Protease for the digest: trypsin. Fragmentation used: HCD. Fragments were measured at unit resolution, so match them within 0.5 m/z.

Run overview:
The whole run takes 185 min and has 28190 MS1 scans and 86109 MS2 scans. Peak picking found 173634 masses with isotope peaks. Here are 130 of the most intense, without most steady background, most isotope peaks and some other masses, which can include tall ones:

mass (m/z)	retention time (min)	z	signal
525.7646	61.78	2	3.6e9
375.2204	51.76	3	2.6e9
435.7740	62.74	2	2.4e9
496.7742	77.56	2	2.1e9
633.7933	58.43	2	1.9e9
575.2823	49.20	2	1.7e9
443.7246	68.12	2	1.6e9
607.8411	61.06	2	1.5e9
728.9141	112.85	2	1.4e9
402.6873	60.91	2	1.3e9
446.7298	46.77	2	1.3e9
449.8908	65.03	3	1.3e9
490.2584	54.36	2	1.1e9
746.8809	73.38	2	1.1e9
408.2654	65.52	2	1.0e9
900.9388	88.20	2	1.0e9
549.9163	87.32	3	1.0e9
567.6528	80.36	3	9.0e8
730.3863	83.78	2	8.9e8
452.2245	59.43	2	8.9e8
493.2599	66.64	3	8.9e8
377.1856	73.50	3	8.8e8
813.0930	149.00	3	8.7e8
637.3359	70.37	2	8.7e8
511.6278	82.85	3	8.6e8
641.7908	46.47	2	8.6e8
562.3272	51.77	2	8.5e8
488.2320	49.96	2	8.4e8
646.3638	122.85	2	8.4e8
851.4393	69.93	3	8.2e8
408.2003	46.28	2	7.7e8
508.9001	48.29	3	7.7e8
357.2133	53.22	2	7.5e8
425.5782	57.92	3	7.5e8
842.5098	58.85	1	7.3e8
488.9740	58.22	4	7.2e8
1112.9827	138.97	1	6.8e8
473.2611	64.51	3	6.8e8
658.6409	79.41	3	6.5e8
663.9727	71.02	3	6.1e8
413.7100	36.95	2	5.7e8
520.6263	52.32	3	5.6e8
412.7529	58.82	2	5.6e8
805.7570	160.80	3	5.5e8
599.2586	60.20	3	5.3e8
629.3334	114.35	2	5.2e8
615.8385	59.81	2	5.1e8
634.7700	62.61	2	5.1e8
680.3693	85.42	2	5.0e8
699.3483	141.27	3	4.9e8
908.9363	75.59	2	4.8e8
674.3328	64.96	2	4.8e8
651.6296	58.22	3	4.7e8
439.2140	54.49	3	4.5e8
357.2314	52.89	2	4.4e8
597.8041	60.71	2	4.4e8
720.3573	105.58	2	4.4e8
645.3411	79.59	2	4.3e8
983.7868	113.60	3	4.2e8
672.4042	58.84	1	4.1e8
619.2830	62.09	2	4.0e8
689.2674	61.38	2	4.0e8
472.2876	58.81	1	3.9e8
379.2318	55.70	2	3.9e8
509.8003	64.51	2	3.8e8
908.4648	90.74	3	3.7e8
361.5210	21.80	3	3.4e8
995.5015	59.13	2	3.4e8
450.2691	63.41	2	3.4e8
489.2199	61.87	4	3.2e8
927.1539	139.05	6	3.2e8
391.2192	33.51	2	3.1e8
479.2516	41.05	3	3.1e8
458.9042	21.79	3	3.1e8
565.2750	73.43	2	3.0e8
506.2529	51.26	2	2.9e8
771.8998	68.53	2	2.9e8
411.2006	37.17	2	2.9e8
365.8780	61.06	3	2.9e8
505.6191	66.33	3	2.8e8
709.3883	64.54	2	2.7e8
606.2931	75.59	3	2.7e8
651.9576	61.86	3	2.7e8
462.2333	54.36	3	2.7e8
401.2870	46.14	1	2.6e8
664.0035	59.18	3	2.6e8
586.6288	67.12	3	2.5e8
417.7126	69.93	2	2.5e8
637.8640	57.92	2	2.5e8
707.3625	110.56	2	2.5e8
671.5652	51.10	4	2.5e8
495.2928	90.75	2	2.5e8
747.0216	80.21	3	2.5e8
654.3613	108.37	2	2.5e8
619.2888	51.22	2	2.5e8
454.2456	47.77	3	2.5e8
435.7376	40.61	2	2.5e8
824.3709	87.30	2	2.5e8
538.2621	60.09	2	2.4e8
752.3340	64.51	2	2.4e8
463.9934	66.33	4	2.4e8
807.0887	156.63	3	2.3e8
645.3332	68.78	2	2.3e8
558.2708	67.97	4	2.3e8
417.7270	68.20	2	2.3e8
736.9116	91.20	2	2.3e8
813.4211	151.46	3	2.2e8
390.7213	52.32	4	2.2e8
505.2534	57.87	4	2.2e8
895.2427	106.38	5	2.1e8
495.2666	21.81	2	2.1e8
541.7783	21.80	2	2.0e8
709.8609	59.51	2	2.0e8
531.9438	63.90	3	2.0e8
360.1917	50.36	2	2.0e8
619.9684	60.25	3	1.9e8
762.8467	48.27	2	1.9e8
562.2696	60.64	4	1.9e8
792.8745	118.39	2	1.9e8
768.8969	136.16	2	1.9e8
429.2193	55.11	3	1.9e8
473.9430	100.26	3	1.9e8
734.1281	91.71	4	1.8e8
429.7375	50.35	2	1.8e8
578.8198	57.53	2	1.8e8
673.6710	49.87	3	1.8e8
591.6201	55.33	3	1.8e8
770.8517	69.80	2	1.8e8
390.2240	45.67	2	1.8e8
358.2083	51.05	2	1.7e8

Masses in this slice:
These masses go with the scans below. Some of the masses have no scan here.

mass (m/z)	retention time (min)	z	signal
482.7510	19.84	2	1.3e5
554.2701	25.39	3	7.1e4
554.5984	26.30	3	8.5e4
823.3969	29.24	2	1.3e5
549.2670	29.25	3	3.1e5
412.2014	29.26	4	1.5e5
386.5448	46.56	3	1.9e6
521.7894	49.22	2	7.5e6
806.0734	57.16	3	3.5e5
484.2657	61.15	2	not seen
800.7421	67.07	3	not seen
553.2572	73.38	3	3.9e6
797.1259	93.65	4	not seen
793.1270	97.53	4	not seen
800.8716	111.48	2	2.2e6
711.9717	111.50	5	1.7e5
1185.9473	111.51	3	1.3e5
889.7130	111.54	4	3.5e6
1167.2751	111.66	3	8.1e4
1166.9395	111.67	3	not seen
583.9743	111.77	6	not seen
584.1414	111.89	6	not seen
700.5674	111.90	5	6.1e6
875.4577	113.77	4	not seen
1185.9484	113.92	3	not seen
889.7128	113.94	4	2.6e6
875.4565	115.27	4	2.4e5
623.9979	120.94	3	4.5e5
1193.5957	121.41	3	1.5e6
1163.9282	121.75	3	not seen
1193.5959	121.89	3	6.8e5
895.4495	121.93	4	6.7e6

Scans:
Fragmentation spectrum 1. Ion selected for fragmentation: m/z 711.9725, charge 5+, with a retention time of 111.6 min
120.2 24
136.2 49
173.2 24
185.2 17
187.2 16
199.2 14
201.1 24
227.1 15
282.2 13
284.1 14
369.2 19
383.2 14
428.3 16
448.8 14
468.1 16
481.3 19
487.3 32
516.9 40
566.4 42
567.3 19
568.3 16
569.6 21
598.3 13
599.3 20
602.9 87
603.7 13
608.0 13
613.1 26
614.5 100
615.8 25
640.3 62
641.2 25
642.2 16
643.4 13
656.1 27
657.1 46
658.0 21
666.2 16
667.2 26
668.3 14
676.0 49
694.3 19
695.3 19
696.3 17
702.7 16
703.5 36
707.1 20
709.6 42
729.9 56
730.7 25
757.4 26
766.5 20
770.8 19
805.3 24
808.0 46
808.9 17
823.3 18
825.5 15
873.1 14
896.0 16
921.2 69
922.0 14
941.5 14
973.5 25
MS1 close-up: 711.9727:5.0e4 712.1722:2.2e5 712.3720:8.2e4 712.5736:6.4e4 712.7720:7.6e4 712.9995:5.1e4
Peptide candidates: {"VDALHC(cam)PPAAVVTVTPSPEGVFSSLQAK(cam)PSPSPR": "strong"}
Fragment annotation: 640.3 is y6 | 825.5 is y7 +K(cam) | 448.8 is y8++ +A | 569.6 is y10++ +LQ | 729.9 is y13++ +FSS | 808.0 is y15++ +GV | 921.2 is y17++ +PE | 614.5 is y17+++ | 676.0 is y19+++ +PS | 709.6 is y20+++ +T | 481.3 is b9++ | 516.9 is b10++ +A | 566.4 is b11++ +V | 766.5 is b15++ | 187.2 is a2 | 120.2 is imm(F) | 641.2 is y6 isotope

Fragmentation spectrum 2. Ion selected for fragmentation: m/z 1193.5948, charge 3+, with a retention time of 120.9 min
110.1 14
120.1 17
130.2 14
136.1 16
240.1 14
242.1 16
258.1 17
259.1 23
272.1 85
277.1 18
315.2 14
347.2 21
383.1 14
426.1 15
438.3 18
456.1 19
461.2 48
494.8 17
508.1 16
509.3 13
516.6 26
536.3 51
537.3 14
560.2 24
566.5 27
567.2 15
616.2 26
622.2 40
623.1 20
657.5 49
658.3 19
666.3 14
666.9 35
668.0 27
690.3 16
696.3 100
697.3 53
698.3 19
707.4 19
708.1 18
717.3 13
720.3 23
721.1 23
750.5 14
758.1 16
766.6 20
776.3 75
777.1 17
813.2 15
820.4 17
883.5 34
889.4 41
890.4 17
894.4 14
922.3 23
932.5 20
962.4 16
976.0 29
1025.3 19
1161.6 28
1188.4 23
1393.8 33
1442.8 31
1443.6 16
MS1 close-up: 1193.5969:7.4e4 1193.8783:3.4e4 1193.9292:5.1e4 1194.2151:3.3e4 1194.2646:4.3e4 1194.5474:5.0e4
Against scan 1, the neutral mass is about 22.94 Da heavier. Shared peaks include that scan's b11++ and b15++. Shifted by that mass, divided by the ion's charge: scan 1's y17++ to 932.5, y20+++ to 717.3.
Peptide candidates: {"VDALHC(cam)PPAAVVTVTPSPEGVFSSLQAKPS(ph)PSPR": "moderate", "VDALHC(cam)PPAAVVTVTPSPEGVFSSLQAKPSPS(ph)PR": "very weak"}
Fragment annotation for the leading candidate: 272.1 is y2 +PR | 456.1 is y4 +PS | 720.3 is y6 +PS(ph) | 932.5 is y17++ | 976.0 is y18++ +S | 717.3 is y20+++ +TP | 1393.8 is y27++ | 536.3 is b5 | 696.3 is b6 +C(cam) | 566.5 is b11++ | 666.3 is b13++ +VT | 766.6 is b15++ +VT | 438.3 is y4-H2O | 883.5 is y17-H3PO4++ | 258.1 is a3 | 622.2 is y17+++ or y6-H3PO4 | 750.5 is y7-H3PO4 or y21+++ | 110.1 is imm(H) | 120.1 is imm(F) | 537.3 is b5 isotope | 697.3 is b6 isotope

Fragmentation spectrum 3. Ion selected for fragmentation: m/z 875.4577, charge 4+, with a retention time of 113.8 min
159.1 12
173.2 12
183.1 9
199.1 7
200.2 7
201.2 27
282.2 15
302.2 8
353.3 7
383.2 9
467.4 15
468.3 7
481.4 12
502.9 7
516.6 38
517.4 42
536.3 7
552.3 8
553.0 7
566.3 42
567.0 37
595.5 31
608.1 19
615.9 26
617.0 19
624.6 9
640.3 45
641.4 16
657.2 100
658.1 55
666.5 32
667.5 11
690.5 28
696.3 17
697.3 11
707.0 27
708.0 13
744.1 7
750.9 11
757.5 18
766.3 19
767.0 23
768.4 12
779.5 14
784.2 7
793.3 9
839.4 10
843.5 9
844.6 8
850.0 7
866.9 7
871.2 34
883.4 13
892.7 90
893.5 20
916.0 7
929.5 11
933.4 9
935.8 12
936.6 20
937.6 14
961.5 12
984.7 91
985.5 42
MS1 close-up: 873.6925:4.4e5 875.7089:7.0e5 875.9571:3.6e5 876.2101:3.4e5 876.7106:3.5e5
Against scan 1, this peptide measures about 57.02 Da lighter. Recurring here: scan 1's b9++, b10++, b11++ and y6. Shifted by that mass, divided by the ion's charge: scan 1's y7 to 768.4, y15++ to 779.5, y17++ to 892.7, y17+++ to 595.5, y20+++ to 690.5.
Peptide candidates: {"VDALHC(cam)PPAAVVTVTPSPEGVFSSLQAKPSPSPR": "very strong"}
Fragment annotation: 640.3 is y6 | 768.4 is y7 +K | 839.4 is y8 +A | 750.9 is y14++ | 779.5 is y15++ +G | 892.7 is y17++ +PE | 595.5 is y17+++ | 624.6 is y18+++ +S | 984.7 is y19++ +P | 690.5 is y20+++ +T | 200.2 is b4++ | 536.3 is b5 +H | 696.3 is b6 +C(cam) | 793.3 is b7 +P | 961.5 is b9 +PA | 481.4 is b9++ | 516.6 is b10++ +A | 566.3 is b11++ +V | 615.9 is b12++ +V | 666.5 is b13++ +T | 871.2 is p-H2O++++ | 641.4 is y6 isotope

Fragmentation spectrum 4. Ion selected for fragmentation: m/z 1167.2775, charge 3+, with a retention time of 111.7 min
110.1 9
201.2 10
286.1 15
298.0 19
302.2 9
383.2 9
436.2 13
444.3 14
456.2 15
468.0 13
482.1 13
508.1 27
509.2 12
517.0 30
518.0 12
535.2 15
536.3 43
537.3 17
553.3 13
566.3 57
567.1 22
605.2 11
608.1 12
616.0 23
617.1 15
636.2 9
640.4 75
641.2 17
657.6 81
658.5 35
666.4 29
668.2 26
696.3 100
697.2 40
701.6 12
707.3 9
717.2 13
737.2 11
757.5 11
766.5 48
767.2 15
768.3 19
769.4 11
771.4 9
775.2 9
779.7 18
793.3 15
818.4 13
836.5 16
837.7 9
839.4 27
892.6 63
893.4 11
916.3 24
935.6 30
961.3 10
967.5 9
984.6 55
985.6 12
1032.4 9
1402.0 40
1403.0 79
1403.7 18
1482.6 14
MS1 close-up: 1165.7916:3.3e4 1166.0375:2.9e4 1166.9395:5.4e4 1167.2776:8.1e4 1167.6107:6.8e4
Peptide candidates: {"VDALHC(cam)PPAAVVTVTPSPEGVFSSLQAKPSPSPR as its M+1 isotope": "very strong"}
Fragment annotation: 456.2 is y4 | 640.4 is y6 +PS | 768.3 is y7 +K | 839.4 is y8 +A | 967.5 is y9 +Q | 701.6 is y13++ | 779.7 is y15++ +GV | 892.6 is y17++ +PE | 984.6 is y19++ +PS | 286.1 is b3 +VDA | 536.3 is b5 +LH | 696.3 is b6 +C(cam) | 793.3 is b7 +P | 961.3 is b9 +PA | 1032.4 is b10 +A | 517.0 is b10++ | 566.3 is b11++ +V | 616.0 is b12++ +V | 666.4 is b13++ +T | 766.5 is b15++ +VT | 935.6 is y28+++ or y18++ | 1402.0 is y28++ or y13 | 110.1 is imm(H) | 537.3 is b5 isotope | 641.2 is y6 isotope | 697.2 is b6 isotope | 769.4 is y7 isotope

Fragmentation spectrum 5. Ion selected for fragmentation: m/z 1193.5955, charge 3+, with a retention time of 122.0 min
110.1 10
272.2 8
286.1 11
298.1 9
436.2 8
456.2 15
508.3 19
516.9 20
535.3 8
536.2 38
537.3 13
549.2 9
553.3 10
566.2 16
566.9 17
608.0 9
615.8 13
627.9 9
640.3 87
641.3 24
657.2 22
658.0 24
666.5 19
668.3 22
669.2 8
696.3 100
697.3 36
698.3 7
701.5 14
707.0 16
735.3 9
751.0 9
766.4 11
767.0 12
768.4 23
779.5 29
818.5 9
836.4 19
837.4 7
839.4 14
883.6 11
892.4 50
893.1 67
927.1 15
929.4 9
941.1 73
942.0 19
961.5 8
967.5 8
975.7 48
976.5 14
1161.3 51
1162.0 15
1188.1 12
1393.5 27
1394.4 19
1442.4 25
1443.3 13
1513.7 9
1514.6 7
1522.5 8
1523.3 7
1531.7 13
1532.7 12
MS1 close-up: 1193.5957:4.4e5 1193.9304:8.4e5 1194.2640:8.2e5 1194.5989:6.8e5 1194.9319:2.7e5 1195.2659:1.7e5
Compared with scan 1, the neutral mass is about 22.94 Da heavier. Shared peaks include that scan's b10++, b11++, b15++ and y6.
Peptide candidates: {"VDALHC(cam)PPAAVVTVTPS(ph)PEGVFSSLQAKPSPSPR": "strong"}
Fragment annotation: 456.2 is y4 | 640.3 is y6 +PS | 768.4 is y7 +K | 839.4 is y8 +A | 967.5 is y9 +Q | 627.9 is y12++ +SSL | 701.5 is y13++ +F | 751.0 is y14++ +V | 779.5 is y15++ +G | 892.4 is y17++ +PE | 1442.4 is y28++ | 1522.5 is y29++ +C(cam) | 286.1 is b3 +VDA | 536.2 is b5 +LH | 696.3 is b6 +C(cam) | 961.5 is b9 +PPA | 516.9 is b10++ +A | 566.2 is b11++ +V | 615.8 is b12++ +V | 666.5 is b13++ +T | 1531.7 is b15 +VT | 766.4 is b15++ | 883.6 is y17-H2O++ | 927.1 is y18-H3PO4++ | 508.3 is a5 | 668.3 is a6 | 975.7 is y19-H3PO4++ or y18++ | 1393.5 is y28-H3PO4++ or y27++ | 1161.3 is p-H3PO4+++ | 110.1 is imm(H) | 537.3 is b5 isotope | 641.3 is y6 isotope | 697.3 is b6 isotope | 1532.7 is b15 isotope

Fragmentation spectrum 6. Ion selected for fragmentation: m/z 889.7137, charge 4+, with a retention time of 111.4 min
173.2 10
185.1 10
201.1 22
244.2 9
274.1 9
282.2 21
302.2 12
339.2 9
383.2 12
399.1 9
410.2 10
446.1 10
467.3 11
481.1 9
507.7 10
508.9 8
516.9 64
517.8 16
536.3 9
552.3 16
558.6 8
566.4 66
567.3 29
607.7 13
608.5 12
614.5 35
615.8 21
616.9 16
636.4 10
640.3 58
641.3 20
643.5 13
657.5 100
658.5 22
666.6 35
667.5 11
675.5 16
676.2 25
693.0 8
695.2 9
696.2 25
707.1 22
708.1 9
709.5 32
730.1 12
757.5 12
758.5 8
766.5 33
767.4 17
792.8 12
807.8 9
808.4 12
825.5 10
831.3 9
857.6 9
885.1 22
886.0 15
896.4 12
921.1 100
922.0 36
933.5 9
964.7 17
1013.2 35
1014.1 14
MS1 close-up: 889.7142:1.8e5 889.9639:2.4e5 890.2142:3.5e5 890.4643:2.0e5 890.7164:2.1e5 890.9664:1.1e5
Same neutral mass as scan 1, in a different charge state and at about the same time. Recurring here: that scan's b11++, b15++, y6, y7, y13++, y17++, y17+++ and y20+++.
Peptide candidates: {"VDALHC(cam)PPAAVVTVTPSPEGVFSSLQAK(cam)PSPSPR": "strong"}
Fragment annotation: 640.3 is y6 | 825.5 is y7 +K(cam) | 896.4 is y8 +A | 730.1 is y13++ | 921.1 is y17++ | 614.5 is y17+++ | 964.7 is y18++ +S | 1013.2 is y19++ +P | 709.5 is y20+++ +T | 399.1 is b4 | 536.3 is b5 +H | 696.2 is b6 +C(cam) | 516.9 is b10++ | 566.4 is b11++ +V | 615.8 is b12++ +V | 666.6 is b13++ +T | 766.5 is b15++ +VT | 808.4 is y7-NH3 or y15++ | 641.3 is y6 isotope

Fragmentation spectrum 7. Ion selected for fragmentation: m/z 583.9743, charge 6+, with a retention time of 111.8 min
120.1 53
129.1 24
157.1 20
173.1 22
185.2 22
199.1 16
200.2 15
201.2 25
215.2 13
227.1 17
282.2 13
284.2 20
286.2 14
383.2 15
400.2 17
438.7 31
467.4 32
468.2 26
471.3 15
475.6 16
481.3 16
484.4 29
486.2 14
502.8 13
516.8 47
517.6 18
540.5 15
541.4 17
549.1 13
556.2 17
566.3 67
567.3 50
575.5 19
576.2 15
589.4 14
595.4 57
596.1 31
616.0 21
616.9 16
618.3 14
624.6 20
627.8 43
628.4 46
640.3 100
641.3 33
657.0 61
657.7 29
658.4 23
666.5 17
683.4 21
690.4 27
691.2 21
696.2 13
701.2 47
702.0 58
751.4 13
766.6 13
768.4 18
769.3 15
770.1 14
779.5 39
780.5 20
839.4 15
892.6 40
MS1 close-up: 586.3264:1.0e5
Same neutral mass as scan 3, in a different charge state, but 2 min earlier. Recurring here: that scan's b13++, y6, y7, y8, y15++, y17++, y17+++ and y18+++.
Peptide candidates: {"VDALHC(cam)PPAAVVTVTPSPEGVFSSLQAKPSPSPR": "very strong"}
Fragment annotation: 640.3 is y6 | 768.4 is y7 +K | 839.4 is y8 +A | 484.4 is y9++ +Q | 627.8 is y12++ +SSL | 779.5 is y15++ +GVF | 892.6 is y17++ +PE | 595.4 is y17+++ | 624.6 is y18+++ +S | 657.0 is y19+++ +P | 215.2 is b2 +VD | 286.2 is b3 +A | 696.2 is b6 +LHC(cam) | 481.3 is b9++ +PPA | 516.8 is b10++ +A | 566.3 is b11++ +V | 616.0 is b12++ +V | 666.5 is b13++ +T | 766.6 is b15++ +VT | 157.1 is y1-H2O | 120.1 is imm(F) | 641.3 is y6 isotope

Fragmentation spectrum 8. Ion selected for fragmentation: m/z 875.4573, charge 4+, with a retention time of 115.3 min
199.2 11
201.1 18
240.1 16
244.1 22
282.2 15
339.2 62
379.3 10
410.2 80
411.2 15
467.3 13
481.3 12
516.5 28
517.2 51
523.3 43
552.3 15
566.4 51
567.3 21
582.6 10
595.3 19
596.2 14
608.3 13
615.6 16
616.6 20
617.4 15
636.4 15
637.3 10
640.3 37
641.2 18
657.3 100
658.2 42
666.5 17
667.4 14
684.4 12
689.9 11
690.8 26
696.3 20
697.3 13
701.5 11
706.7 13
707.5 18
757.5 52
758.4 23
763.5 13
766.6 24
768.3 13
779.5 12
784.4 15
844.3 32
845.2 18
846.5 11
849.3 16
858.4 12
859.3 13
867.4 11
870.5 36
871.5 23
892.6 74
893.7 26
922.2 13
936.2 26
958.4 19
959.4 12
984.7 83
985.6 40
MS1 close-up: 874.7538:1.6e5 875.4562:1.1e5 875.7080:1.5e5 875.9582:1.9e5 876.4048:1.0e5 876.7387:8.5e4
The same precursor as scan 3, but 2 min later. The peaks in common include scan 3's b9++, b11++, b13++, y6, y7, y15++, y17++ and y19++.
Peptide candidates: {"VDALHC(cam)PPAAVVTVTPSPEGVFSSLQAKPSPSPR": "strong"}
Fragment annotation: 640.3 is y6 | 768.3 is y7 +K | 701.5 is y13++ | 779.5 is y15++ +GV | 844.3 is y16++ +E | 892.6 is y17++ +P | 936.2 is y18++ +S | 984.7 is y19++ +P | 870.5 is y26+++ | 696.3 is b6 | 481.3 is b9++ +PPA | 517.2 is b10++ +A | 566.4 is b11++ +V | 666.5 is b13++ +VT | 766.6 is b15++ +VT | 858.4 is b17++ +PS | 641.2 is y6 isotope

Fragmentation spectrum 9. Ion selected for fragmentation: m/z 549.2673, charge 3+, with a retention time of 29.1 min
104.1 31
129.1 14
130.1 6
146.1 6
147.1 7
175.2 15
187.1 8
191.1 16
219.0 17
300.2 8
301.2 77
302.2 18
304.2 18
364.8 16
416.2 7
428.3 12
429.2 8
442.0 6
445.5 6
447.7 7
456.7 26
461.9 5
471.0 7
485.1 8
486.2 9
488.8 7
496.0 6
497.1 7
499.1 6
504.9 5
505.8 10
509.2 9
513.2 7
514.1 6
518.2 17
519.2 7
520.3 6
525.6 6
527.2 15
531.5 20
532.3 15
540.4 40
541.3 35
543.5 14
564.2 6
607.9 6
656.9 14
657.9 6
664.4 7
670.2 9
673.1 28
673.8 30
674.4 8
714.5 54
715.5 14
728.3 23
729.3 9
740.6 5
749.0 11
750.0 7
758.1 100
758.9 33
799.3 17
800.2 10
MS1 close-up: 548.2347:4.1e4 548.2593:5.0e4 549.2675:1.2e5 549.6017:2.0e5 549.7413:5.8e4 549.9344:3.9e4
Peptide candidates: {"MSN(deam)GNDKVAPSKDPGK": "strong", "MSNGN(deam)DKVAPSKDPGK": "very weak"}
Fragment annotation for the leading candidate: 147.1 is y1 +K | 301.2 is y3 +PG | 416.2 is y4 +D | 728.3 is y7 +PSK | 364.8 is y7++ | 799.3 is y8 +A | 656.9 is y13++ | 714.5 is y14++ +N(deam) | 758.1 is y15++ +S | 219.0 is b2 +MS | 673.8 is b13++ | 129.1 is y1-H2O | 187.1 is y2-NH3 | 527.2 is y5-NH3 | 749.0 is y15-H2O++ | 191.1 is a2 | 104.1 is imm(M) | 729.3 is y7 isotope | 800.2 is y8 isotope

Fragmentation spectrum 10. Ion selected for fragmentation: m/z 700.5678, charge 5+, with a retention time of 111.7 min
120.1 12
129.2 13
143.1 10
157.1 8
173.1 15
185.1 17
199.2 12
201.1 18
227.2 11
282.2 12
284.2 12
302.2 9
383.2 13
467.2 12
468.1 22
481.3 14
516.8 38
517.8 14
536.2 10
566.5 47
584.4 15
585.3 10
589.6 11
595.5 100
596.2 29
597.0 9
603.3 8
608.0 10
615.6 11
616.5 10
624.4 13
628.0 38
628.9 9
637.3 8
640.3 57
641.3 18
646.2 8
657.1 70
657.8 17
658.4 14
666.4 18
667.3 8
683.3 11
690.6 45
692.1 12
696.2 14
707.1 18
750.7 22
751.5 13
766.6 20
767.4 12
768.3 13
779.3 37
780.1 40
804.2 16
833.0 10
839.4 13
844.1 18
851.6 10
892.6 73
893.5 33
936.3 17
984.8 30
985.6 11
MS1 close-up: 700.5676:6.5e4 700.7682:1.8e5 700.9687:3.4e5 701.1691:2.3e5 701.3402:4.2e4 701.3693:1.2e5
The same neutral mass as scan 7, in a different charge state and at about the same time. Shared peaks include scan 7's y6, y7, y8, y12++, y15++, y17++, y17+++ and y19+++.
Peptide candidates: {"VDALHC(cam)PPAAVVTVTPSPEGVFSSLQAKPSPSPR": "very strong"}
Fragment annotation: 640.3 is y6 | 768.3 is y7 +K | 839.4 is y8 +A | 584.4 is y11++ +SLQ | 628.0 is y12++ +S | 779.3 is y15++ +GVF | 844.1 is y16++ +E | 892.6 is y17++ +P | 595.5 is y17+++ | 936.3 is y18++ +S | 984.8 is y19++ +P | 657.1 is y19+++ | 690.6 is y20+++ +T | 536.2 is b5 | 696.2 is b6 +C(cam) | 481.3 is b9++ +PPA | 516.8 is b10++ +A | 566.5 is b11++ +V | 666.4 is b13++ +VT | 766.6 is b15++ +VT | 157.1 is y1-H2O | 120.1 is imm(F) | 641.3 is y6 isotope

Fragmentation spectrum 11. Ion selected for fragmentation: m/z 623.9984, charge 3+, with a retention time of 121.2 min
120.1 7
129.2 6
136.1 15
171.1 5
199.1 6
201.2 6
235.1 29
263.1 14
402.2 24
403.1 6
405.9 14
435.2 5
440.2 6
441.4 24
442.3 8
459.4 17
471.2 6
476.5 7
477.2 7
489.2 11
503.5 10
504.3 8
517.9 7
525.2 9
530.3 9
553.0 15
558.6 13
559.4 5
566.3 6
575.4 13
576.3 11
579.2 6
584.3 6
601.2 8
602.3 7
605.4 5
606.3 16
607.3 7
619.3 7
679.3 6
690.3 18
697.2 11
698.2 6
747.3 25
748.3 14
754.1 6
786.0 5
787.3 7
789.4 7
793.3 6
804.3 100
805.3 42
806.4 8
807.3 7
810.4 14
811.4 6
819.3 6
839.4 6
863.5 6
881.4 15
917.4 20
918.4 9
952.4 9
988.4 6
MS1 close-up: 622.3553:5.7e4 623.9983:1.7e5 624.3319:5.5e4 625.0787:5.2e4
Peptide candidates: {"NSFRRGAGAAAGAGPGSLPR": "moderate"}
Fragment annotation: 605.4 is y15++ | 789.4 is b7 | 917.4 is b9 +GA | 459.4 is b9++ | 988.4 is b10 +A | 530.3 is b11++ +A | 120.1 is imm(F) | 918.4 is b9 isotope

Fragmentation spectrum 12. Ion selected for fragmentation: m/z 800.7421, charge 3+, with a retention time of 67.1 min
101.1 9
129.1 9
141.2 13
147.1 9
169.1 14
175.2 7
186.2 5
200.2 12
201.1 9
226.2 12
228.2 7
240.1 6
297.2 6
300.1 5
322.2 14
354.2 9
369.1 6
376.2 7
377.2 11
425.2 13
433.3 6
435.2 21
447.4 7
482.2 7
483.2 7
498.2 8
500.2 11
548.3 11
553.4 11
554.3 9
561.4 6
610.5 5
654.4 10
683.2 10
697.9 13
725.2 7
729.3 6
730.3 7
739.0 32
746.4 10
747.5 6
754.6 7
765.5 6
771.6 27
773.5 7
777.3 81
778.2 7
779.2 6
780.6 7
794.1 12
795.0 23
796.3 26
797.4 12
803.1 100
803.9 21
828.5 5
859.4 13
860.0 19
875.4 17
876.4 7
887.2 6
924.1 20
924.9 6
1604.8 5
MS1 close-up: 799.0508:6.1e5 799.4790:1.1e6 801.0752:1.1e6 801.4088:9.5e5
Peptide candidates: {"APQQEELPLSSDMVEK(cam)QTGKK": "moderate"}
Fragment annotation: 147.1 is y1 +K | 433.3 is y4 +TGK | 561.4 is y5 +Q | 746.4 is y6 +K(cam) | 875.4 is y7 +E | 553.4 is y9++ +MV | 654.4 is y11++ +SD | 697.9 is y12++ +S | 1604.8 is y14 +PL | 803.1 is y14++ | 859.4 is y15++ +L | 924.1 is y16++ +E | 777.3 is y20+++ | 169.1 is b2 +AP | 297.2 is b3 +Q | 425.2 is b4 +Q | 683.2 is b6 +EE | 796.3 is b7 +L | 129.1 is y1-H2O | 729.3 is y6-NH3 | 794.1 is y14-H2O++ | 739.0 is y19-H2O+++ | 141.2 is a2 | 795.0 is p-H2O+++ | 747.5 is y6 isotope | 797.4 is b7 isotope

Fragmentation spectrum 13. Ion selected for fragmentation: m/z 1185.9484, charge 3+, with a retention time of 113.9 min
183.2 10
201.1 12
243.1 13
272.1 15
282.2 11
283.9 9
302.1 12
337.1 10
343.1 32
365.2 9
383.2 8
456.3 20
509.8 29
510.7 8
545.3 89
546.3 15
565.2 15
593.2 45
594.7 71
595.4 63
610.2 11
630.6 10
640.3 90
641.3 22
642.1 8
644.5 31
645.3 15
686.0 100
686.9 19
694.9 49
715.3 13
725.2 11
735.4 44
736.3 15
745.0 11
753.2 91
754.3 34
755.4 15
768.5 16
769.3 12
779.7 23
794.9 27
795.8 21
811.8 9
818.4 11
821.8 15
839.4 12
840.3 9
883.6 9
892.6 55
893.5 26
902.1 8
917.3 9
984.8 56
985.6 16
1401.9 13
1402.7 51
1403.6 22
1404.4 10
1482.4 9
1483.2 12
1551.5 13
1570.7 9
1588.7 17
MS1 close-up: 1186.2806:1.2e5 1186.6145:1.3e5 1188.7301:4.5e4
Compared with scan 10, this peptide measures about 57.02 Da heavier. Recurring here: scan 10's y6, y7, y8, y17++ and y19++. Moved by the same mass, divided by the ion's charge: that scan's b5 to 593.2, b6 to 753.2, b9++ to 509.8, b10++ to 545.3, b11++ to 594.7.
Peptide candidates: {"(cam)-VDALHC(cam)PPAAVVTVTPSPEGVFSSLQAKPSPSPR": "moderate"}
Fragment annotation: 640.3 is y6 | 768.5 is y7 +K | 839.4 is y8 +A | 892.6 is y17++ | 984.8 is y19++ +PS | 1402.7 is y28++ | 1482.4 is y29++ +C(cam) | 343.1 is b3 +(cam)-VDA | 593.2 is b5 +LH | 753.2 is b6 +C(cam) | 509.8 is b9++ +PPA | 545.3 is b10++ +A | 594.7 is b11++ +V | 644.5 is b12++ +V | 694.9 is b13++ +T | 1588.7 is b15 +VT | 794.9 is b15++ | 1570.7 is b15-H2O | 725.2 is a6 | 272.1 is y2 or b2 | 456.3 is y4 or b4 | 641.3 is y6 isotope | 754.3 is b6 isotope

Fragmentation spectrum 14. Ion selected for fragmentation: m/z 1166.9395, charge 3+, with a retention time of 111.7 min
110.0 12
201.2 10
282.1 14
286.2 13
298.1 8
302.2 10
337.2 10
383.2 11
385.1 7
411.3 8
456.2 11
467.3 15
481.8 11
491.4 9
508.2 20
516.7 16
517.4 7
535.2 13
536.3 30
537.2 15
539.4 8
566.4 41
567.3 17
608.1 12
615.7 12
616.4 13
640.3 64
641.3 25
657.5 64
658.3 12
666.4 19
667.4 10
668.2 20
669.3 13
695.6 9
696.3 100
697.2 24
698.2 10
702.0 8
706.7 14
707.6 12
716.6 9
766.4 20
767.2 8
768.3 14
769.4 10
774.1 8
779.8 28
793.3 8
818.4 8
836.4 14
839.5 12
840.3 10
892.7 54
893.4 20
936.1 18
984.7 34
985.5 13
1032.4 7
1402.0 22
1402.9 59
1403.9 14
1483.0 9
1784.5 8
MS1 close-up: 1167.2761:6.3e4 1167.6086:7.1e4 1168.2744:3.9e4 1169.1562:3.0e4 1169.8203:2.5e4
Same neutral mass as scan 8, in a different charge state, but 4 min earlier. Recurring here: that scan's b11++, b13++, b15++, y6, y7, y17++, y18++ and y19++.
Peptide candidates: {"VDALHC(cam)PPAAVVTVTPSPEGVFSSLQAKPSPSPR": "very strong"}
Fragment annotation: 456.2 is y4 | 640.3 is y6 +PS | 768.3 is y7 +K | 385.1 is y7++ | 839.5 is y8 +A | 892.7 is y17++ | 936.1 is y18++ +S | 984.7 is y19++ +P | 286.2 is b3 +VDA | 536.3 is b5 +LH | 696.3 is b6 +C(cam) | 793.3 is b7 +P | 1032.4 is b10 +PAA | 516.7 is b10++ | 566.4 is b11++ +V | 615.7 is b12++ +V | 666.4 is b13++ +T | 766.4 is b15++ +VT | 657.5 is b13-H2O++ | 110.0 is imm(H) | 641.3 is y6 isotope | 697.2 is b6 isotope

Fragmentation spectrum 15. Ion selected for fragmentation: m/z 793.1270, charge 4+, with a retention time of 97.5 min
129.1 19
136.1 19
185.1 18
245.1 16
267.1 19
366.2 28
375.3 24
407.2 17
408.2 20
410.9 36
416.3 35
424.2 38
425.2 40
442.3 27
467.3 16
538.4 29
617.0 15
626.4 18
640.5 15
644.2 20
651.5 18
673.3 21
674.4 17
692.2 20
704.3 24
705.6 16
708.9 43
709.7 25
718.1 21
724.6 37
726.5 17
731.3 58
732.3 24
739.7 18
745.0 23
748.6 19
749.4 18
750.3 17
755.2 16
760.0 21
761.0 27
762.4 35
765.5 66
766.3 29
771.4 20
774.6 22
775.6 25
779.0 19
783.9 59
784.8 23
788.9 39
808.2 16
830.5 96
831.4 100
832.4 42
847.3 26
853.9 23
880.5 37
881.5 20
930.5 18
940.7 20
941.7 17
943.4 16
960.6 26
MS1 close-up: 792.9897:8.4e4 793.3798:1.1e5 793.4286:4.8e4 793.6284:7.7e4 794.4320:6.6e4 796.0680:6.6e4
Peptide candidates: {"EHVFVHAITSEC(cam)VMLAC(cam)EVDREDAPVR": "very strong"}
Fragment annotation: 442.3 is y4 | 708.9 is y12++ | 765.5 is y13++ +L | 880.5 is y15++ +VM | 960.6 is y16++ +C(cam) | 267.1 is b2 +EH | 366.2 is b3 +V | 375.3 is b6++ +FVH | 410.9 is b7++ +A | 467.3 is b8++ +I | 424.2 is y4-H2O | 731.3 is b6-H2O | 788.9 is p-H2O++++ | 732.3 is b6-H2O isotope

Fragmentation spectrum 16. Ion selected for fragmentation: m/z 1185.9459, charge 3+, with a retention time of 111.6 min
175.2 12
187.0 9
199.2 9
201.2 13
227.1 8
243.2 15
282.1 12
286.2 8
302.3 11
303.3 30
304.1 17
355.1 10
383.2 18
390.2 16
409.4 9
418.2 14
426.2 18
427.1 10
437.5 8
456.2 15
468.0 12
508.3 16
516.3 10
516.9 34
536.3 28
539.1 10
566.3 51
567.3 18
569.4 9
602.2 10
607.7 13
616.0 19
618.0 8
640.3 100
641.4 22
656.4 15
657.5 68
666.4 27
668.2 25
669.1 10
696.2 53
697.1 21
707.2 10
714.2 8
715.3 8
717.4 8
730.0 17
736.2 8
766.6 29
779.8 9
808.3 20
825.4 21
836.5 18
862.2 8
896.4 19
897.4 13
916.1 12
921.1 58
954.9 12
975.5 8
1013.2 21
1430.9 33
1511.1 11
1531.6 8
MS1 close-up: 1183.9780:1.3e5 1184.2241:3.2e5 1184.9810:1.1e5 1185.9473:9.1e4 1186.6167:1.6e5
The same neutral mass as scan 6, in a different charge state and at about the same time. Recurring here: that scan's b13++, b15++, y6, y7, y8, y13++, y17++ and y19++.
Peptide candidates: {"VDALHC(cam)PPAAVVTVTPSPEGVFSSLQAK(cam)PSPSPR": "moderate"}
Fragment annotation: 175.2 is y1 +R | 456.2 is y4 +PSP | 640.3 is y6 +PS | 825.4 is y7 +K(cam) | 896.4 is y8 +A | 569.4 is y10++ +LQ | 656.4 is y12++ +SS | 730.0 is y13++ +F | 921.1 is y17++ | 1013.2 is y19++ +PS | 1430.9 is y28++ | 1511.1 is y29++ +C(cam) | 286.2 is b3 +VDA | 536.3 is b5 +LH | 696.2 is b6 +C(cam) | 516.9 is b10++ | 566.3 is b11++ +V | 616.0 is b12++ +V | 666.4 is b13++ +T | 1531.6 is b15 +VT | 766.6 is b15++ | 657.5 is b13-H2O++ | 187.0 is a2 | 862.2 is a8 | 808.3 is y7-NH3 or y15++ | 641.4 is y6 isotope | 697.1 is b6 isotope | 897.4 is y8 isotope

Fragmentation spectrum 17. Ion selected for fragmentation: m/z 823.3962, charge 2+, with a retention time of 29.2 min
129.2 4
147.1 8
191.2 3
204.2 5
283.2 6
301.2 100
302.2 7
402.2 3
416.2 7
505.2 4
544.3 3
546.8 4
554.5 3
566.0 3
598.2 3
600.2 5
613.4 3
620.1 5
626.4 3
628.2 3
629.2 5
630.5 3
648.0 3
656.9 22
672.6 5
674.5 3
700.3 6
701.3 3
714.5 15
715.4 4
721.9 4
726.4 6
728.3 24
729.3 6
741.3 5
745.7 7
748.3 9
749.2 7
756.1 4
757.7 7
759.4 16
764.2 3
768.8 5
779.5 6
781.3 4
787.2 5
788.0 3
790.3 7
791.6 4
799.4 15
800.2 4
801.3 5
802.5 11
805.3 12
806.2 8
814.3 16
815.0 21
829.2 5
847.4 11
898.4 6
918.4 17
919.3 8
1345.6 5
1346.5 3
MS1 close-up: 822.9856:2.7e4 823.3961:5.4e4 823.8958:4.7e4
Same neutral mass as scan 9, at another charge and at about the same time. The peaks in common include scan 9's y1, y3, y4, y7, y8, y13++ and y14++.
Peptide candidates: {"MSN(deam)GNDKVAPSKDPGK": "strong"}
Fragment annotation: 147.1 is y1 +K | 204.2 is y2 +G | 301.2 is y3 +P | 416.2 is y4 +D | 544.3 is y5 +K | 728.3 is y7 +PS | 799.4 is y8 +A | 898.4 is y9 +V | 656.9 is y13++ | 714.5 is y14++ +N(deam) | 505.2 is b5 | 748.3 is b7 +DK | 847.4 is b8 +V | 918.4 is b9 +A | 1345.6 is b13 | 129.2 is y1-H2O | 283.2 is y3-H2O | 191.2 is a2 | 814.3 is p-H2O++ | 729.3 is y7 isotope | 800.2 is y8 isotope | 919.3 is b9 isotope | 1346.5 is b13 isotope

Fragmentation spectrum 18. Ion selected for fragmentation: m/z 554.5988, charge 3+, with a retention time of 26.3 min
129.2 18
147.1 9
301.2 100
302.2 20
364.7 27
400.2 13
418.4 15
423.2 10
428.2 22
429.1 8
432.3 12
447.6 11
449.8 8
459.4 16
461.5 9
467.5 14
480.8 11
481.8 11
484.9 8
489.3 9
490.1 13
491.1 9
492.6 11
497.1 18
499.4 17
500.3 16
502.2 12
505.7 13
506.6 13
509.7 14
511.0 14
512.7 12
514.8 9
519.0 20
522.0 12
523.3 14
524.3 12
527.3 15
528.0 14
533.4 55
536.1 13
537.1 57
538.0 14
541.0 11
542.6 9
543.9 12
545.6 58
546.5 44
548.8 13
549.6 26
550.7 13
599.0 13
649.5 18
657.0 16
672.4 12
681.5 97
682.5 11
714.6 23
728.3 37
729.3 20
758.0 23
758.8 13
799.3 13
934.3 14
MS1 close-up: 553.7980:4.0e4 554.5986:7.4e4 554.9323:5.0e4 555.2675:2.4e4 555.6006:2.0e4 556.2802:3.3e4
Relative to scan 9, the neutral mass is about 15.99 Da heavier. The peaks in common include that scan's y1, y3, y7, y8, y13++, y14++ and y15++. Moved by the same mass, divided by the ion's charge: scan 9's b13++ to 681.5.
Peptide candidates: {"M(ox)SN(deam)GNDKVAPSKDPGK": "strong", "M(ox)SNGN(deam)DKVAPSKDPGK": "very weak"}
Fragment annotation for the leading candidate: 147.1 is y1 +K | 301.2 is y3 +PG | 728.3 is y7 | 799.3 is y8 +A | 400.2 is y8++ | 449.8 is y9++ +V | 657.0 is y13++ | 714.6 is y14++ +N(deam) | 758.0 is y15++ +S | 432.3 is b8++ | 934.3 is b9 +A | 681.5 is b13++ | 527.3 is y5-NH3 | 548.8 is p-H2O+++ | 729.3 is y7 isotope

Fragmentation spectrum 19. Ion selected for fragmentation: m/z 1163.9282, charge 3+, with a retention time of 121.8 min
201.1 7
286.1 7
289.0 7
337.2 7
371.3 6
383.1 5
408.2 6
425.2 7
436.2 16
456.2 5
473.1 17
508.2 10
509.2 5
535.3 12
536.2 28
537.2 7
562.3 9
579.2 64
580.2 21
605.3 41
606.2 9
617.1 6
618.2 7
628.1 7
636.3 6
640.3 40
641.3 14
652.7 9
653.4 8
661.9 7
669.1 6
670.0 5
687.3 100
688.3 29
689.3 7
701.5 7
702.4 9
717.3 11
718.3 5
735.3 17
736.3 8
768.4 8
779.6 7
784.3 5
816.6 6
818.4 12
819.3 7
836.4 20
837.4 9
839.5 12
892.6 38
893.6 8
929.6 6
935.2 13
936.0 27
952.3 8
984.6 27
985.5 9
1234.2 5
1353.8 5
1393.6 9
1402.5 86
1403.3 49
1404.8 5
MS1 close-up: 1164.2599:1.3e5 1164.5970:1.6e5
Compared with scan 14, this peptide measures about 9.03 Da lighter. The peaks in common include that scan's b5, y4, y6, y7, y8, y17++, y18++ and y19++. Moved by the same mass, divided by the ion's charge: that scan's b6 to 687.3, b7 to 784.3, b11++ to 562.3, b13++ to 661.9.
Peptide candidates: {"VDALHC(triox)PPAAVVTVTPSPEGVFSSLQAKPSPSPR": "strong"}
Fragment annotation: 456.2 is y4 | 640.3 is y6 +PS | 768.4 is y7 +K | 839.5 is y8 +A | 628.1 is y12++ | 701.5 is y13++ +F | 779.6 is y15++ +GV | 892.6 is y17++ +PE | 936.0 is y18++ +S | 984.6 is y19++ +P | 1234.2 is y24++ | 1353.8 is y27++ +PAA | 1402.5 is y28++ +P | 286.1 is b3 +VDA | 536.2 is b5 +LH | 687.3 is b6 +C(triox) | 784.3 is b7 +P | 952.3 is b9 +PA | 562.3 is b11++ +AV | 661.9 is b13++ +VT | 669.1 is b6-H2O | 508.2 is a5 | 537.2 is b5 isotope | 641.3 is y6 isotope | 688.3 is b6 isotope

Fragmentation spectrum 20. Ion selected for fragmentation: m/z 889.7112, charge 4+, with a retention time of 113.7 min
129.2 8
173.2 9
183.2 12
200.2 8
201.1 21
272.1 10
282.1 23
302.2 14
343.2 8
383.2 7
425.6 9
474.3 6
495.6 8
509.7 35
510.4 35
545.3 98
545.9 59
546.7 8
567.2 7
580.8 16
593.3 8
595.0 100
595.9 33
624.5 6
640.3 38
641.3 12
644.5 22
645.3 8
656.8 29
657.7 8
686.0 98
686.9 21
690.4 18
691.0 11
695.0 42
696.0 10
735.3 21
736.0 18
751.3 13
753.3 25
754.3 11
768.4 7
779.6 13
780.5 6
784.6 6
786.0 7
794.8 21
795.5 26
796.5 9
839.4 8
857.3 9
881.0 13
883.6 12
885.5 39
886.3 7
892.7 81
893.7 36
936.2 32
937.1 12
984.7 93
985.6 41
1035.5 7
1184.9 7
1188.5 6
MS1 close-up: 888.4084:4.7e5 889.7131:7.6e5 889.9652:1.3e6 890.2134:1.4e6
Peptide candidates: {"VDALH(cam)C(cam)PPAAVVTVTPSPEGVFSSLQAKPSPSPR": "very weak", "(cam)-VDALHC(cam)PPAAVVTVTPSPEGVFSSLQAKPSPSPR": "very weak", "VD(cam)ALHC(cam)PPAAVVTVTPSPEGVFSSLQAKPSPSPR": "very weak"}
Fragment annotation for the leading candidate: 272.1 is y2 +PR | 640.3 is y6 | 768.4 is y7 +K | 839.4 is y8 +A | 779.6 is y15++ | 892.7 is y17++ +PE | 936.2 is y18++ +S | 624.5 is y18+++ | 984.7 is y19++ +P | 656.8 is y19+++ | 1035.5 is y20++ +T | 690.4 is y20+++ | 1184.9 is y23++ +VTV | 200.2 is b4++ | 593.3 is b5 +H(cam) | 753.3 is b6 +C(cam) | 425.6 is b7++ +P | 474.3 is b8++ +P | 509.7 is b9++ +A | 545.3 is b10++ +A | 1188.5 is b11 +V | 595.0 is b11++ | 644.5 is b12++ +V | 695.0 is b13++ +T | 794.8 is b15++ +VT | 883.6 is y17-H2O++ | 735.3 is b6-H2O | 885.5 is p-H2O++++ | 641.3 is y6 isotope | 754.3 is b6 isotope

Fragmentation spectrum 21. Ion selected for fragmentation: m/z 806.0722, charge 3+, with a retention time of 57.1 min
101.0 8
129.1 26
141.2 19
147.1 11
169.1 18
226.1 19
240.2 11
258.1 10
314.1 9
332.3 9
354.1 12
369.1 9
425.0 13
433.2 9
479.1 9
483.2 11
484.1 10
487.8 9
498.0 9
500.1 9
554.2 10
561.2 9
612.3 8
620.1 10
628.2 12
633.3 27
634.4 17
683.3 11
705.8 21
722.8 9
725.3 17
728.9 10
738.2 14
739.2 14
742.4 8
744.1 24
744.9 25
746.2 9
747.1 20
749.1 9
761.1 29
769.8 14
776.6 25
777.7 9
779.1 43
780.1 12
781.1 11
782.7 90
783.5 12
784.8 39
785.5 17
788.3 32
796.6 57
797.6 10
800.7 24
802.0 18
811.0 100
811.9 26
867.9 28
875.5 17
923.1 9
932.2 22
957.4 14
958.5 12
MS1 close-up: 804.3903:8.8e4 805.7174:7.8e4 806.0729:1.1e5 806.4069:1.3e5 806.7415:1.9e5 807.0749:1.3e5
Peptide candidates: {"APQQEELPLSSDM(ox)VEK(cam)QTGKK": "moderate"}
Fragment annotation: 147.1 is y1 +K | 332.3 is y3 +GK | 433.2 is y4 +T | 875.5 is y7 +EK(cam)Q | 811.0 is y14++ | 867.9 is y15++ +L | 932.2 is y16++ +E | 782.7 is y20+++ | 169.1 is b2 +AP | 554.2 is b5 +QQE | 683.3 is b6 +E | 796.6 is b7 +L | 141.2 is a2 | 561.2 is y5 or y9++ | 797.6 is b7 isotope

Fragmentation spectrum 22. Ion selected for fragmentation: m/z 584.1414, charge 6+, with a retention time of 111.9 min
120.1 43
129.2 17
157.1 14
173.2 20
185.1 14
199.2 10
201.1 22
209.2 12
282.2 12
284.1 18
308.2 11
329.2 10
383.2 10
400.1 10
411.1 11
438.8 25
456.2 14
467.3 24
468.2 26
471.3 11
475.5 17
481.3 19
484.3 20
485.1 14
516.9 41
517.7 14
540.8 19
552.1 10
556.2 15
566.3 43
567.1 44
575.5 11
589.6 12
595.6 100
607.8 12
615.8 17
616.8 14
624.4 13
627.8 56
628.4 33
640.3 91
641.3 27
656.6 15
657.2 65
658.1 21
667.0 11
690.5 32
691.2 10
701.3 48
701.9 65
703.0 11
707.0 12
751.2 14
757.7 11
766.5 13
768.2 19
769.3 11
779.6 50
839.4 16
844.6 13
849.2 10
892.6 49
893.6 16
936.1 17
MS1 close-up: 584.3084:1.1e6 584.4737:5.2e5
Peptide candidates: {"VDALHC(cam)PPAAVVTVTPSPEGVFSSLQAKPSPSPR as its M+1 isotope": "very strong"}
Fragment annotation: 456.2 is y4 | 640.3 is y6 +PS | 839.4 is y8 +AK | 627.8 is y12++ | 701.3 is y13++ +F | 779.6 is y15++ +GV | 892.6 is y17++ +PE | 595.6 is y17+++ | 936.1 is y18++ +S | 690.5 is y20+++ +TP | 481.3 is b9++ | 516.9 is b10++ +A | 566.3 is b11++ +V | 615.8 is b12++ +V | 766.5 is b15++ +TVT | 157.1 is y1-H2O | 120.1 is imm(F) | 641.3 is y6 isotope

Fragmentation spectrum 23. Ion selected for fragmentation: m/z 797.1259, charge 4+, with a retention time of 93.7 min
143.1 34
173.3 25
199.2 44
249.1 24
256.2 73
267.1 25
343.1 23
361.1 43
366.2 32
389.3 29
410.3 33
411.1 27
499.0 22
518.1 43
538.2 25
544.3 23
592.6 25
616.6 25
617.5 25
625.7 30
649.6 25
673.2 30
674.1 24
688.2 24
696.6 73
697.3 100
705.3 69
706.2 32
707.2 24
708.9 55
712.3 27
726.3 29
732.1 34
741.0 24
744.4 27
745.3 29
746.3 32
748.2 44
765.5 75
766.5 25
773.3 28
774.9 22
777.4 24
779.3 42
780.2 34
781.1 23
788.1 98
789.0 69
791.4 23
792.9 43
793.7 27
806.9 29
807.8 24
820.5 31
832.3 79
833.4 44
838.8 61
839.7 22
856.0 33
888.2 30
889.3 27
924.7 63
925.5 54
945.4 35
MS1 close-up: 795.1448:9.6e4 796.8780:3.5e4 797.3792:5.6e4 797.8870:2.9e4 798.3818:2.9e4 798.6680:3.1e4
Relative to scan 15, the neutral mass is about 16.00 Da heavier. Recurring here: that scan's b2, b3, b7++ and y13++.
Peptide candidates: {"EHVFVHAITSEC(cam)VM(ox)LAC(cam)EVDREDAPVR": "strong"}
Fragment annotation: 765.5 is y13++ | 838.8 is y14++ +M(ox) | 267.1 is b2 +EH | 366.2 is b3 +V | 820.5 is b7 | 411.1 is b7++ | 256.2 is y2-H2O | 249.1 is b2-H2O | 792.9 is p-H2O++++

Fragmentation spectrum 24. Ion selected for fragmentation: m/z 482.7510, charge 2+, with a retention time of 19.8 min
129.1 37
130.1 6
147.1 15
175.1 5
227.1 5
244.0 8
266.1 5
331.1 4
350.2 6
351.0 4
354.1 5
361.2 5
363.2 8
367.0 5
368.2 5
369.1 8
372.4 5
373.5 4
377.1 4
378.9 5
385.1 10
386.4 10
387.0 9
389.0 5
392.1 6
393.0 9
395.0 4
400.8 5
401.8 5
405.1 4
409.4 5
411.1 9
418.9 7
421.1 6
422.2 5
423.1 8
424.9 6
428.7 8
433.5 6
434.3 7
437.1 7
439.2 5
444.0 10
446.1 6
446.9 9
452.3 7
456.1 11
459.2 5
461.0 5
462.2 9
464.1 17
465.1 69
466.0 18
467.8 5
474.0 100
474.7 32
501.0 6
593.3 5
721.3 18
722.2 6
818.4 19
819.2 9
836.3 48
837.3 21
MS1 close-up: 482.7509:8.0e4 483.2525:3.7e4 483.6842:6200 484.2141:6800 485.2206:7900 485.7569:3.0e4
Peptide candidates: {"KDKESTEK": "very strong"}
Fragment annotation: 147.1 is y1 +K | 377.1 is y3 +TE | 464.1 is y4 +S | 593.3 is y5 +E | 721.3 is y6 +K | 361.2 is y6++ | 836.3 is y7 +D | 244.0 is b2 +KD | 818.4 is b7 | 129.1 is y1-H2O | 446.1 is y4-H2O | 227.1 is b2-NH3 | 354.1 is b3-H2O | 474.0 is p-H2O++ | 474.7 is p-NH3++ | 722.2 is y6 isotope | 819.2 is b7 isotope | 837.3 is y7 isotope

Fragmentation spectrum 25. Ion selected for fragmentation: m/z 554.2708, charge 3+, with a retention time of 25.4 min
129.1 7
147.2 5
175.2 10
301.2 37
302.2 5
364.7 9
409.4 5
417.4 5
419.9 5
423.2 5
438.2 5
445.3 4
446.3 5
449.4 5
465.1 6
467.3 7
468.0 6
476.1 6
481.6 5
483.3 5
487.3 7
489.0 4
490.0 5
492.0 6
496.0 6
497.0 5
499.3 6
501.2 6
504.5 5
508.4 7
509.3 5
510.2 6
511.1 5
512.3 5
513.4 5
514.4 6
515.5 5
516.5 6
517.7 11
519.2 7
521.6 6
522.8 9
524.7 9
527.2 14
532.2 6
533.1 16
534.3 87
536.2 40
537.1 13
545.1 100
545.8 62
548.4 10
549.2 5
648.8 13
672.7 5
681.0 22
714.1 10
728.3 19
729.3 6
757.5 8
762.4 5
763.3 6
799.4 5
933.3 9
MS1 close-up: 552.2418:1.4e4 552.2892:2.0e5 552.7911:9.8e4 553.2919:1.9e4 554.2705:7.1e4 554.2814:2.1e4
Compared with scan 18, this peptide measures about 0.98 Da lighter. Recurring here: scan 18's y1, y3, y7, y8 and y15++.
Peptide candidates: {"M(ox)SNGNDKVAPSKDPGK": "very strong"}
Fragment annotation: 147.2 is y1 +K | 301.2 is y3 +PG | 728.3 is y7 | 364.7 is y7++ | 799.4 is y8 +A | 714.1 is y14++ | 757.5 is y15++ +S | 175.2 is b3++ +M(ox)SN | 763.3 is b7 | 933.3 is b9 +VA | 467.3 is b9++ | 681.0 is b13++ | 527.2 is y5-NH3 | 548.4 is p-H2O+++

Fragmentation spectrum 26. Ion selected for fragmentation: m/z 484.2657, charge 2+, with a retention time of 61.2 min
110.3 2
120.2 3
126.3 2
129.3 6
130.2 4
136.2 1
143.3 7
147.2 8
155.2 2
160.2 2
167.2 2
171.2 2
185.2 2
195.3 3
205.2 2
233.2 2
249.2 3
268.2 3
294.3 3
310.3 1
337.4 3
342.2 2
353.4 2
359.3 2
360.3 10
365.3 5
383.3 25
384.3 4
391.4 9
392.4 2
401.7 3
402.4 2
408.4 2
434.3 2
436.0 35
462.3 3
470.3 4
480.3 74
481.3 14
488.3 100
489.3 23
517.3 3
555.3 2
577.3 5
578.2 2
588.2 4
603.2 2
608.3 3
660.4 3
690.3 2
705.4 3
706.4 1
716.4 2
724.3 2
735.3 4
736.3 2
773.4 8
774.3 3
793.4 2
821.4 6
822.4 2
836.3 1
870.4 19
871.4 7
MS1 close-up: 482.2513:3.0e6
Peptide candidates: {"PPGLDPPFK": "very strong"}
Fragment annotation: 147.2 is y1 +K | 294.3 is y2 +F | 391.4 is y3 +P | 488.3 is y4 +P | 773.4 is y7 +GLD | 870.4 is y8 +P | 436.0 is y8++ | 195.3 is b2 +PP | 365.3 is b4 +GL | 480.3 is b5 +D | 577.3 is b6 +P | 821.4 is b8 +PF | 470.3 is y4-H2O | 462.3 is b5-H2O | 167.2 is a2 | 120.2 is imm(F) | 392.4 is y3 isotope | 481.3 is b5 isotope | 489.3 is y4 isotope | 578.2 is b6 isotope | 774.3 is y7 isotope | 822.4 is b8 isotope | 871.4 is y8 isotope

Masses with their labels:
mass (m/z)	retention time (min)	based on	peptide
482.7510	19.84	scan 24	KDKESTEK
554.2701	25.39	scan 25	M(ox)SNGNDKVAPSKDPGK
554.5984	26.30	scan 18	M(ox)SN(deam)GNDKVAPSKDPGK (site uncertain)
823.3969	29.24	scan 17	MSN(deam)GNDKVAPSKDPGK
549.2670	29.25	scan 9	MSN(deam)GNDKVAPSKDPGK (site uncertain)
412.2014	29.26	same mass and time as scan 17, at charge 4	MSN(deam)GNDKVAPSKDPGK
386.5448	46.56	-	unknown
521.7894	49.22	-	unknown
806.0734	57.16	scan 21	APQQEELPLSSDM(ox)VEK(cam)QTGKK (uncertain)
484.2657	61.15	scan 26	PPGLDPPFK
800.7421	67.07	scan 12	APQQEELPLSSDMVEK(cam)QTGKK (uncertain)
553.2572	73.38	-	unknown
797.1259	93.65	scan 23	EHVFVHAITSEC(cam)VM(ox)LAC(cam)EVDREDAPVR
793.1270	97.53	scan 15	EHVFVHAITSEC(cam)VMLAC(cam)EVDREDAPVR
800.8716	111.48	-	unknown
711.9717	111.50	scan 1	VDALHC(cam)PPAAVVTVTPSPEGVFSSLQAK(cam)PSPSPR
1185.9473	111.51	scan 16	VDALHC(cam)PPAAVVTVTPSPEGVFSSLQAK(cam)PSPSPR (uncertain)
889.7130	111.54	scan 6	VDALHC(cam)PPAAVVTVTPSPEGVFSSLQAK(cam)PSPSPR
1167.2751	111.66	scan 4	VDALHC(cam)PPAAVVTVTPSPEGVFSSLQAKPSPSPR as its M+1 isotope
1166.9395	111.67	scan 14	VDALHC(cam)PPAAVVTVTPSPEGVFSSLQAKPSPSPR
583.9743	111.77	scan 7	VDALHC(cam)PPAAVVTVTPSPEGVFSSLQAKPSPSPR
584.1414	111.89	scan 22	VDALHC(cam)PPAAVVTVTPSPEGVFSSLQAKPSPSPR as its M+1 isotope
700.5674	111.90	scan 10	VDALHC(cam)PPAAVVTVTPSPEGVFSSLQAKPSPSPR
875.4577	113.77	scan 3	VDALHC(cam)PPAAVVTVTPSPEGVFSSLQAKPSPSPR
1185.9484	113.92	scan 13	(cam)-VDALHC(cam)PPAAVVTVTPSPEGVFSSLQAKPSPSPR (uncertain)
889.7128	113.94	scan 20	VDALH(cam)C(cam)PPAAVVTVTPSPEGVFSSLQAKPSPSPR (only a guess)
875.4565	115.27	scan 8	VDALHC(cam)PPAAVVTVTPSPEGVFSSLQAKPSPSPR
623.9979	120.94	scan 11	NSFRRGAGAAAGAGPGSLPR (uncertain)
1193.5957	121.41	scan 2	VDALHC(cam)PPAAVVTVTPSPEGVFSSLQAKPS(ph)PSPR (site uncertain)
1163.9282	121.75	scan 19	VDALHC(triox)PPAAVVTVTPSPEGVFSSLQAKPSPSPR
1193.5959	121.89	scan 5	VDALHC(cam)PPAAVVTVTPS(ph)PEGVFSSLQAKPSPSPR
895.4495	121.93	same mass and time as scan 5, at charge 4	VDALHC(cam)PPAAVVTVTPS(ph)PEGVFSSLQAKPSPSPR